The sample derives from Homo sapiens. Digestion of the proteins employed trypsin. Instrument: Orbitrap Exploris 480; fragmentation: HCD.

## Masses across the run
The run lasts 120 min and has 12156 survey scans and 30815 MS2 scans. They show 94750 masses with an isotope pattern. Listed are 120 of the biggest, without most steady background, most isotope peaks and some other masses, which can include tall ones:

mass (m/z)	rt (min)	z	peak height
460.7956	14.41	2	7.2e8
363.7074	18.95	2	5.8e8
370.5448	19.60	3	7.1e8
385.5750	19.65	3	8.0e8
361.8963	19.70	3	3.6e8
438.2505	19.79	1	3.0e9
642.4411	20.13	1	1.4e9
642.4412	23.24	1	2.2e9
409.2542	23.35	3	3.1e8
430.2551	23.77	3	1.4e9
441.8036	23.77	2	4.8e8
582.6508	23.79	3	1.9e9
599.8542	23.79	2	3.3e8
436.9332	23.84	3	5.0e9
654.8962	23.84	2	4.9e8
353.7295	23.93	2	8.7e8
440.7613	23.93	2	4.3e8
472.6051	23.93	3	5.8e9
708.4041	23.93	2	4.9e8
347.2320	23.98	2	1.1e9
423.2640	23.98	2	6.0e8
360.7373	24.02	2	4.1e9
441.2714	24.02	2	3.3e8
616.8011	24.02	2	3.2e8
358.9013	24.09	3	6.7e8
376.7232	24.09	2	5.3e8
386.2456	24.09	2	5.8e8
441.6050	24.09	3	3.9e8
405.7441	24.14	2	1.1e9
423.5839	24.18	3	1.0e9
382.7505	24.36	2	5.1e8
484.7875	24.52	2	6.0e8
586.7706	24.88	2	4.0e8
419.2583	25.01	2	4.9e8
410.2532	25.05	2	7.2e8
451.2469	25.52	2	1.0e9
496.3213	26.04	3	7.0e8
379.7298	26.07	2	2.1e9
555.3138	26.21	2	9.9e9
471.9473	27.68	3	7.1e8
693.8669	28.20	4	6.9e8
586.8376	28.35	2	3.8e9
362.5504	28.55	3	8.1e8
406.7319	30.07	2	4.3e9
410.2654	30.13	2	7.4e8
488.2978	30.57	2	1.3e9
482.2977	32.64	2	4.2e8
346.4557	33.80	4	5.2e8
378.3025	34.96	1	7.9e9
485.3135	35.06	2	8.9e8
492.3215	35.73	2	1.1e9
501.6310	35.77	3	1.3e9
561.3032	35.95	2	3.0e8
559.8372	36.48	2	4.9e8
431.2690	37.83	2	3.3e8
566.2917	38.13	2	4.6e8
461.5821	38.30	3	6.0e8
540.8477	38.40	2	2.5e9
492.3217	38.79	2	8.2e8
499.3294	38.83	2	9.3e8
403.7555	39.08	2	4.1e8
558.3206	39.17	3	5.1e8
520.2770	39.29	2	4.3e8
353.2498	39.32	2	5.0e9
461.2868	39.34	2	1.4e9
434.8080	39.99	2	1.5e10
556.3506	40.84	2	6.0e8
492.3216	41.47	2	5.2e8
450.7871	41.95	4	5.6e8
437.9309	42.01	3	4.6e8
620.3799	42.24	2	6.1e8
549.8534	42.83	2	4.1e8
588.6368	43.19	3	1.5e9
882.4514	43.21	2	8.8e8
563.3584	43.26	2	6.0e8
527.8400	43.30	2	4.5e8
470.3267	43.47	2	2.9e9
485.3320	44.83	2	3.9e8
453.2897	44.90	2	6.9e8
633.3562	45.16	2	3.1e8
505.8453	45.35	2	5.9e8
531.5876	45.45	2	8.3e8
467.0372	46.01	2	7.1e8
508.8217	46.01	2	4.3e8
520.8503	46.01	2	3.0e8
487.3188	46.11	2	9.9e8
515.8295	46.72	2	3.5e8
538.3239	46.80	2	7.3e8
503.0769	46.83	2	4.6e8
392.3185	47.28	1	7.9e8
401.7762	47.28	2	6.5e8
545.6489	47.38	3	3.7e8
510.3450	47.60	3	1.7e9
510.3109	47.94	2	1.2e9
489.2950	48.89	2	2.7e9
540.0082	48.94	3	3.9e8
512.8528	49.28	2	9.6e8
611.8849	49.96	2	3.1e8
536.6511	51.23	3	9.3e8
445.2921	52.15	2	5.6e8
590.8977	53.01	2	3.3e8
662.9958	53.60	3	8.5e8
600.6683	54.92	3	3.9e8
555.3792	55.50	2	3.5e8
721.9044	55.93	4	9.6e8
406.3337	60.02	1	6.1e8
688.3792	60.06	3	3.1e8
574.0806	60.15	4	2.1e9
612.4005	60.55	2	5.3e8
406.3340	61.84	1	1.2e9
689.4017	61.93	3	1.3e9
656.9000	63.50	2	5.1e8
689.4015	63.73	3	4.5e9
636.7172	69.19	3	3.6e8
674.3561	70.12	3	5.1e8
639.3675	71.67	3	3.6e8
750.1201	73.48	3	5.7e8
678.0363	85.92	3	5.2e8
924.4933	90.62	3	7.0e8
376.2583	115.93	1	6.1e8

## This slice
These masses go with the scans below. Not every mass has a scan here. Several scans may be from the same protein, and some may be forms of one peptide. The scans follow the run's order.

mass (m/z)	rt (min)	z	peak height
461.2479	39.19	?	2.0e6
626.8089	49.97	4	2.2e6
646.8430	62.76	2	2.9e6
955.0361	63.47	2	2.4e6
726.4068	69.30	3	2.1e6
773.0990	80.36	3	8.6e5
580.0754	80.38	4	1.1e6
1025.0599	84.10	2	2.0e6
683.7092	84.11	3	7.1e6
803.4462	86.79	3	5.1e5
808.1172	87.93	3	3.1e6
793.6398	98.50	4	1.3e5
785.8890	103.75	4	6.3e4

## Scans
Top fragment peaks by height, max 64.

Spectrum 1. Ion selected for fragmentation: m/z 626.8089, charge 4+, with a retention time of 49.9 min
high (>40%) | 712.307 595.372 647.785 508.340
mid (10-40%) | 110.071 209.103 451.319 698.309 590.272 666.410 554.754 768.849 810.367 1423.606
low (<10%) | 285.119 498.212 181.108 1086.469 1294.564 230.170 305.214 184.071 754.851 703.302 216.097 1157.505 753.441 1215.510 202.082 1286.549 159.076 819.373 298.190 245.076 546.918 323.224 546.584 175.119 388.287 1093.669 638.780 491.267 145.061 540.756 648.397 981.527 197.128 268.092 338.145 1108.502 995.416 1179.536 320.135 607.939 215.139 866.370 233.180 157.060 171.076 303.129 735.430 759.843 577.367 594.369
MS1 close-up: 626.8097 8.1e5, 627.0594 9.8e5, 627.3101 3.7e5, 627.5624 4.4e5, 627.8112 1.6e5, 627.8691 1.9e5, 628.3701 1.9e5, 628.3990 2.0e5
Best candidate: HAEQERDELADEITNSASGK[TMTpro]
Confidence in the match: 99%
From: Myosin-10 (MYH10, P35580)
Assigned peaks: b12++ 712.31; y3 595.37; b11++ 647.79; y2 508.34; Imm-H 110.07; b2 209.10; y1 451.32; b10++ 590.27; y4 666.41; b9++ 554.75; b13++ 768.85; b14-H2O++ 810.37; b12 1423.61; int(TNS-H2O) 285.12; b8++ 498.21; a2 181.11; b11 1294.56; intact tag 305.21; int(NS-H2O) 184.07; b12-H2O++ 703.30; int(TN) 216.10; y5 753.44; int(NS) 202.08; int(SA) 159.08; b14++ 819.37; y3++ 298.19; int(DE) 245.08; b14+++ M+1 546.92; b14+++ 546.58; b11-H2O++ 638.78; int(SG) 145.06; y4-H2O 648.40; int(IT-H2O) 197.13; b3 338.15; b9 1108.50; b8 995.42; b10 1179.54; b3-H2O 320.14; int(IT) 215.14; b7 866.37; int(TNS) 303.13; y5-H2O 735.43; b13-H2O++ 759.84; y3-H2O 577.37

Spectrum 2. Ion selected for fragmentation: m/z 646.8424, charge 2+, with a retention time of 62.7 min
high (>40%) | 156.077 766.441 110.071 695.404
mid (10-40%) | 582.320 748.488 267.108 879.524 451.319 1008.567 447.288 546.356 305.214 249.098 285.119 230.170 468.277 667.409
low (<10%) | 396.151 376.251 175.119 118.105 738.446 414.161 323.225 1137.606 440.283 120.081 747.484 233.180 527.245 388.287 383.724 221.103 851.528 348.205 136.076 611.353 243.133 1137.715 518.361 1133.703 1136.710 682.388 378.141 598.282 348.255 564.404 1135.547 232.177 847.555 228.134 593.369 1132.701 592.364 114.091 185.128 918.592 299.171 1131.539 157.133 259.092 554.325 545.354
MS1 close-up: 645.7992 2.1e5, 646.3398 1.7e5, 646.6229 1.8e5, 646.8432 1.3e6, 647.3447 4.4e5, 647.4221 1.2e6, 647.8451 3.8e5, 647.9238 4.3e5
Best candidate: [TMTpro]-YNLAIEEH
Confidence in the match: 99%
From: Cathepsin Z (CTSZ, Q9UBR2)
Assigned peaks: y1 156.08; b4 766.44; Imm-H 110.07; b3 695.40; b2 582.32; y2-H2O 267.11; b5 879.52; b6 1008.57; intact tag 305.21; y2 285.12; b1 468.28; a3 667.41; y3-H2O 396.15; a4 738.45; y3 414.16; b7 1137.61; a1 440.28; y4 527.25; a5 851.53; Imm-Y 136.08; int(IE) 243.13; y5 598.28; int(NL) 228.13; int(LA) 185.13; int(NLA) 299.17; int(LA-CO) 157.13; int(EE) 259.09; a2 554.33

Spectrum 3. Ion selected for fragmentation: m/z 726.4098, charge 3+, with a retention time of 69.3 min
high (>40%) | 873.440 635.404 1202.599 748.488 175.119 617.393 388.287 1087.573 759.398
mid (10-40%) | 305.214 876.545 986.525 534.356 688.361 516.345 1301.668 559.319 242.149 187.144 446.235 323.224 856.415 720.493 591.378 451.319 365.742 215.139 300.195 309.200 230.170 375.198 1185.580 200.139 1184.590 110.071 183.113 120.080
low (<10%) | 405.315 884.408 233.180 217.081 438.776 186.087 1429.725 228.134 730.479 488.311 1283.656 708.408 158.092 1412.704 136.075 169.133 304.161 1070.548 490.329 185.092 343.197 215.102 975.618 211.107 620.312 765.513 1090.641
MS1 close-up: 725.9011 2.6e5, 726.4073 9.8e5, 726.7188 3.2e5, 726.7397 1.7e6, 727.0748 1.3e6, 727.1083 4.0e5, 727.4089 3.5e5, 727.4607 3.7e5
Best candidate: K[TMTpro]TTLQVDTLNAELAAER
Confidence in the match: 70%
Also possible: [TMTpro]-KTTLQVDTLNAELAAER, probability 25%
These differ only in where the modification sits.
From: Myosin-10 (MYH10, P35580)
Assigned peaks for the leading candidate: y8 873.44; b3 635.40; y11 1202.60; b4 748.49; y1 175.12; b3-H2O 617.39; y10 1087.57; y7 759.40; intact tag 305.21; b5 876.55; y9 986.53; b2 534.36; y6 688.36; b2-H2O 516.35; y12 1301.67; y5 559.32; int(LQ) 242.15; int(TL-CO) 187.14; y4 446.24; y8-NH3 856.42; a4 720.49; b4-H2O++ 365.74; int(TL) 215.14; b3-H2O++ 309.20; y3 375.20; y11-NH3 1185.58; int(QV-CO) 200.14; y11-H2O 1184.59; a1 405.32; int(DT) 217.08; b5++ 438.78; int(NA) 186.09; y13 1429.73; int(QV) 228.13; b4-H2O 730.48; b6++ 488.31; y12-H2O 1283.66; y1-NH3 158.09; y13-NH3 1412.70; y2 304.16; y10-NH3 1070.55; int(TLQ) 343.20; int(VD) 215.10; b6 975.62; b7 1090.64

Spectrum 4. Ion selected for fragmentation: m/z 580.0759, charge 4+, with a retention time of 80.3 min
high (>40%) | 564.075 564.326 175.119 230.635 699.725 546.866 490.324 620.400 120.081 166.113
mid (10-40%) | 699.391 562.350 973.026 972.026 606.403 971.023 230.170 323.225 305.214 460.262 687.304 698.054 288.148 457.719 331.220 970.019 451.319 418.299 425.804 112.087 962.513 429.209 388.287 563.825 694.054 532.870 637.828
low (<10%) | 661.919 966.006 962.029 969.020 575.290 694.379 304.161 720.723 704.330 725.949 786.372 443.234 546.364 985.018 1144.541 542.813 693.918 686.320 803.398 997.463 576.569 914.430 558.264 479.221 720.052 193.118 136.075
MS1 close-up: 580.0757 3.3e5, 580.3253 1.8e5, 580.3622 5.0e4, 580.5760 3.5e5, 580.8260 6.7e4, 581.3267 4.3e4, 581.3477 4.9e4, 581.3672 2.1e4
Best candidate: [TMTpro]-LK[TMTpro]EIFM[Oxidation]QVEDERR
Confidence in the match: 99%
From: Myosin-10 (MYH10, P35580)
Assigned peaks: p-CH4SO++++ 564.08; p-CH4SO++++ M+1 564.33; y1 175.12; y3++ 230.64; b4++ 546.87; b3++ 490.32; b5++ 620.40; Imm-F 120.08; y2++ 166.11; int(K[TMTpro]E) 562.35; intact tag 305.21; y3 460.26; y5-NH3 687.30; y4++ 288.15; y7-NH3++ 457.72; y2 331.22; b1 418.30; b2++ 425.80; Imm-R-NH3 112.09; y4 575.29; y5 704.33; y6-NH3 786.37; y3-NH3 443.23; b6++ 693.92; y5-H2O 686.32; y6 803.40; y7-NH3 914.43; y4-NH3 558.26

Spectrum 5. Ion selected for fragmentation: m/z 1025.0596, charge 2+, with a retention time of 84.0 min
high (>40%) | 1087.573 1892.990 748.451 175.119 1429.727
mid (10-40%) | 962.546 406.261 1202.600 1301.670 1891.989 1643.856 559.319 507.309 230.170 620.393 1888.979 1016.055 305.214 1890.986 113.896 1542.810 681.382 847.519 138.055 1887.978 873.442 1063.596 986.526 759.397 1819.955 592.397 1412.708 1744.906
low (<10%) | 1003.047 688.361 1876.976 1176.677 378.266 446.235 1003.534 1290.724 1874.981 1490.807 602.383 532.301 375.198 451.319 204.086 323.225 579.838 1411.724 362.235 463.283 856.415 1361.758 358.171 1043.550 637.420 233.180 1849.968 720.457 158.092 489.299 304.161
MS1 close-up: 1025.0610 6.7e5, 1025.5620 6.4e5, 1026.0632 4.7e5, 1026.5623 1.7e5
Best candidate: [TMTpro]-TTLQVDTLNAELAAER
Confidence in the match: 99%
From: Myosin-10 (MYH10, P35580)
Assigned peaks: y10 1087.57; b4 748.45; y1 175.12; y13 1429.73; b6 962.55; b1 406.26; y11 1202.60; y12 1301.67; y15 1643.86; y5 559.32; b2 507.31; b3 620.39; p-H2O++ 1016.06; intact tag 305.21; y14 1542.81; b5 847.52; y8 873.44; b7 1063.60; y9 986.53; y7 759.40; a3 592.40; y13-NH3 1412.71; y6 688.36; b8 1176.68; a1 378.27; y4 446.24; b9 1290.72; b11 1490.81; b3-H2O 602.38; y3 375.20; y13-H2O 1411.72; y8-NH3 856.42; b10 1361.76; y3-NH3 358.17; a4 720.46; y1-NH3 158.09; b2-H2O 489.30; y2 304.16

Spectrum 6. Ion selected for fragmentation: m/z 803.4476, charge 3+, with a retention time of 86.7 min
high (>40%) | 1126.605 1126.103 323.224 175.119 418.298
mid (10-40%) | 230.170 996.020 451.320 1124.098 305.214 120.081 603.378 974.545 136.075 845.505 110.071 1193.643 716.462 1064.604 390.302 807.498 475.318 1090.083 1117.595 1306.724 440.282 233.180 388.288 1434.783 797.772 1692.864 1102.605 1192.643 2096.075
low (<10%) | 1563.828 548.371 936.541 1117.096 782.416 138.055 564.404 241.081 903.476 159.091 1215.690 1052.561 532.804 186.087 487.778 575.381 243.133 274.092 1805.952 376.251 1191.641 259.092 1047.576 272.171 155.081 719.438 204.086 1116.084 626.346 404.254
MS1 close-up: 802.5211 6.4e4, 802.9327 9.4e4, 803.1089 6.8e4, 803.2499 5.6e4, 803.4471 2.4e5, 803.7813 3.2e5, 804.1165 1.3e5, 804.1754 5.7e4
Best candidate: [TMTpro]-IGQLEEQLEQEAK[TMTpro]ER
Confidence in the match: 99%
From: Myosin-10 (MYH10, P35580)
Assigned peaks: y1 175.12; b1 418.30; y14++ 996.02; intact tag 305.21; b3 603.38; b6 974.55; b5 845.51; y7 1193.64; b4 716.46; y6 1064.60; a1 390.30; y4 807.50; b2 475.32; y8 1306.72; y9 1434.78; p-NH3+++ 797.77; y11 1692.86; b7 1102.61; y10 1563.83; y5 936.54; y10++ 782.42; int(EE-H2O) 241.08; y12++ 903.48; b8 1215.69; y6++ 532.80; int(GQ) 186.09; a3 575.38; int(LE) 243.13; y12 1805.95; int(EE) 259.09; y6-NH3 1047.58; y3-NH3 719.44; y4++ 404.25

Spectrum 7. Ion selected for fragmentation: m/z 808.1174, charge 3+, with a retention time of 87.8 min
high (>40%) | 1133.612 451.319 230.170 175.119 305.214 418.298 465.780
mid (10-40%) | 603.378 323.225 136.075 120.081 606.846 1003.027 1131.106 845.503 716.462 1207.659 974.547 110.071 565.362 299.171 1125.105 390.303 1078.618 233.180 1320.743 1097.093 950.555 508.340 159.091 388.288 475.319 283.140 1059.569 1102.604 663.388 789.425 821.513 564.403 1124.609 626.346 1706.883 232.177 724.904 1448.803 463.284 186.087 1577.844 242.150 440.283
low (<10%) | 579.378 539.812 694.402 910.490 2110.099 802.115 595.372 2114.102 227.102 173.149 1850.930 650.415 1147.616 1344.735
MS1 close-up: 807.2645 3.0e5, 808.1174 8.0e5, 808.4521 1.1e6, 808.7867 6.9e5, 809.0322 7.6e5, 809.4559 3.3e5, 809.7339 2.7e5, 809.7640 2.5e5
Against scan 6, the neutral mass is about 14.01 Da heavier. The peaks in common include scan 6's b1, b2, b3, b4, b5, b6, b7 and y1. Shifted by that mass, divided by the ion's charge: scan 6's y4 to 821.51, y5 to 950.56, y6 to 1078.62, y6++ to 539.81, y7 to 1207.66.
Best candidate: [TMTpro]-IGQLEEQLEQEAK[TMTpro]E[Methyl]R
Confidence in the match: 85%
From: Myosin-10 (MYH10, P35580)
Assigned peaks: y1 175.12; intact tag 305.21; b1 418.30; b3 603.38; y14++ 1003.03; b5 845.50; b4 716.46; y7 1207.66; b6 974.55; int(GQL) 299.17; b14++ M+1 1125.11; a1 390.30; y6 1078.62; y8 1320.74; y5 950.56; b2 475.32; b7 1102.60; y10++ 789.43; y4 821.51; b14++ 1124.61; y11 1706.88; y9++ 724.90; y9 1448.80; y10 1577.84; y6++ 539.81; y12++ 910.49; p-H2O+++ 802.12; b9 1344.74

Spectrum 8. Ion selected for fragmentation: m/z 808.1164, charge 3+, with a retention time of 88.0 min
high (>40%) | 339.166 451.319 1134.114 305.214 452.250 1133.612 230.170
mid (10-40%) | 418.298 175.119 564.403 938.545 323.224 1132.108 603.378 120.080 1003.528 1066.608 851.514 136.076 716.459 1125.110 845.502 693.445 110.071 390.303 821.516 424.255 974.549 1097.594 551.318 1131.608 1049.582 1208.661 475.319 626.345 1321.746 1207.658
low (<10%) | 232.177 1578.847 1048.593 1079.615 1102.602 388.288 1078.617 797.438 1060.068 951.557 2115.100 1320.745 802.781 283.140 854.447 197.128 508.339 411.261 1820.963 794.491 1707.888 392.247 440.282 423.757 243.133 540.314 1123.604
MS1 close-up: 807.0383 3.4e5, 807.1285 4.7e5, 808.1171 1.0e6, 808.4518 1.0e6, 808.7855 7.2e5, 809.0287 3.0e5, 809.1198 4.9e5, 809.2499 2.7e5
The same precursor as scan 7 and at about the same time. Recurring here: scan 7's b5, b6, b7, y1, y4, y6, y7 and y8.
Best candidate: [TMTpro]-IGQLEEQLEQEAK[TMTpro]E[Methyl]R
Confidence in the match: 90%
From: Myosin-10 (MYH10, P35580)
Assigned peaks: intact tag 305.21; b1 418.30; y1 175.12; b3 603.38; b4 716.46; b5 845.50; a1 390.30; y4 821.52; b6 974.55; y7 M+1 1208.66; b2 475.32; y8 M+1 1321.75; y7 1207.66; y6 M+1 1079.62; b7 1102.60; y6 1078.62; y8 1320.75; y4++ 411.26

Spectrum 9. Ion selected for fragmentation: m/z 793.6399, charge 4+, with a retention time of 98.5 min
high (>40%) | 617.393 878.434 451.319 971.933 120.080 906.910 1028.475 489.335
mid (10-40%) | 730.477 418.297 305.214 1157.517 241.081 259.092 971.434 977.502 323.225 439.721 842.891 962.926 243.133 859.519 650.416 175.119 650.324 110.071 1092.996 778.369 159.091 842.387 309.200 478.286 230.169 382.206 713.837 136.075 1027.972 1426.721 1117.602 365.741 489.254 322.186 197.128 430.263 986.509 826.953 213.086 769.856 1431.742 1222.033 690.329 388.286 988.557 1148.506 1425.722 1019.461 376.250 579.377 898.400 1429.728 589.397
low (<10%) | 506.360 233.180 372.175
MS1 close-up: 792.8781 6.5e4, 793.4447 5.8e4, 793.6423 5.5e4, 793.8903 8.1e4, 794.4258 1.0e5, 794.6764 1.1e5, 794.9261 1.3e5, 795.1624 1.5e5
Best candidate: [TMTpro]-IAQLEEELEEEQSNM[Dioxidation]ELLNDRFR
Confidence in the match: 85%
From: Myosin-10 (MYH10, P35580)
Assigned peaks: b3 617.39; y15++ M+1 971.93; Imm-F 120.08; y14++ 906.91; b2 489.34; b4 730.48; b1 418.30; intact tag 305.21; y15++ 971.43; y13++ M+1 842.89; y15-NH3++ 962.93; b5 859.52; y1 175.12; y13++ 842.39; y3 478.29; y11++ 713.84; y16++ 1027.97; b7 1117.60; y2 322.19; y5-NH3 690.33; b6 988.56; y18-NH3++ 1148.51; y16-NH3++ 1019.46; y14-NH3++ 898.40; a3 589.40; int(LEE) 372.18

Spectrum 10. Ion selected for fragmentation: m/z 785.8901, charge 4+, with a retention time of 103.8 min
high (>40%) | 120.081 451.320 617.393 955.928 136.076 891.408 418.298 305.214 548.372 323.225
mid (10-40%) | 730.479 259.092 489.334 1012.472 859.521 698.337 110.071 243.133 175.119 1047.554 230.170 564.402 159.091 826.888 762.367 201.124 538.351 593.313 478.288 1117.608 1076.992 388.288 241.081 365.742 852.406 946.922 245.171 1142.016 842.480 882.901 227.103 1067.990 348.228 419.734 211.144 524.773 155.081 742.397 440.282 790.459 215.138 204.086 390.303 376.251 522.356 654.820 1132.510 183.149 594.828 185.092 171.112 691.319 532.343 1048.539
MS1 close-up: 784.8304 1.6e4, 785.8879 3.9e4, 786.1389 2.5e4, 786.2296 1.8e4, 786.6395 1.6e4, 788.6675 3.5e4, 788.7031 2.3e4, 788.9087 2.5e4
Against scan 9, the neutral mass is about 31.00 Da lighter. Shared peaks include scan 9's b1, b2, b3, b4, b5, b7, y1 and y3. Shifted by that mass, divided by the ion's charge: that scan's y11++ to 698.34, y13++ to 826.89, y14++ to 891.41, y15++ to 955.93, y16++ to 1012.47.
Best candidate: [TMTpro]-IAQLEEELEEEQSNMELLN[Deamidated]DRFR
Confidence in the match: 85%
Also possible: [TMTpro]-IAQLEEELEEEQSN[Deamidated]MELLNDRFR, probability 10%
These differ only in where the modification sits.
From: Myosin-10 (MYH10, P35580)
Assigned peaks for the leading candidate: Imm-F 120.08; b3 617.39; y15++ 955.93; y14++ 891.41; b1 418.30; intact tag 305.21; b4 730.48; int(EE) 259.09; b2 489.33; y16++ 1012.47; b5 859.52; y11++ 698.34; int(LE) 243.13; y1 175.12; y13++ 826.89; y12++ 762.37; y4 593.31; y3 478.29; b7 1117.61; y17++ 1076.99; int(EE-H2O) 241.08; y15-H2O++ 946.92; y14-NH3++ 882.90; y17-H2O++ 1067.99; int(LE-CO) 215.14; a1 390.30; y10++ 654.82; y18-H2O++ 1132.51; y5-NH3 691.32

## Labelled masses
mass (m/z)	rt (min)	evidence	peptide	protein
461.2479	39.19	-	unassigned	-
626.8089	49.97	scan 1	HAEQERDELADEITNSASGK[TMTpro]	MYH10
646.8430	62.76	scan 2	[TMTpro]-YNLAIEEH	CTSZ
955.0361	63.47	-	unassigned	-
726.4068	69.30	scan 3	K[TMTpro]TTLQVDTLNAELAAER (site uncertain)	MYH10
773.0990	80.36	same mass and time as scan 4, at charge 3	[TMTpro]-LK[TMTpro]EIFM[Oxidation]QVEDERR	MYH10
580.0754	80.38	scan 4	[TMTpro]-LK[TMTpro]EIFM[Oxidation]QVEDERR	MYH10
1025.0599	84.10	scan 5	[TMTpro]-TTLQVDTLNAELAAER	MYH10
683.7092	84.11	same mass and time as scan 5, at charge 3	[TMTpro]-TTLQVDTLNAELAAER	MYH10
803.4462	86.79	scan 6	[TMTpro]-IGQLEEQLEQEAK[TMTpro]ER	MYH10
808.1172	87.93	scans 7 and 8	[TMTpro]-IGQLEEQLEQEAK[TMTpro]E[Methyl]R	MYH10
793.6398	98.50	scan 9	[TMTpro]-IAQLEEELEEEQSNM[Dioxidation]ELLNDRFR	MYH10
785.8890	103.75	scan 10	[TMTpro]-IAQLEEELEEEQSNMELLN[Deamidated]DRFR (site uncertain)	MYH10

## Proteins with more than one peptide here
- Scans 1, 3, 4, 5, 6, 7, 8, 9 and 10: 6 peptides of Myosin-10 (MYH10, P35580). These scans cover residues 1705-1724, 1738-1777, 1823-1837 and 1851-1863 of its 1976 residues.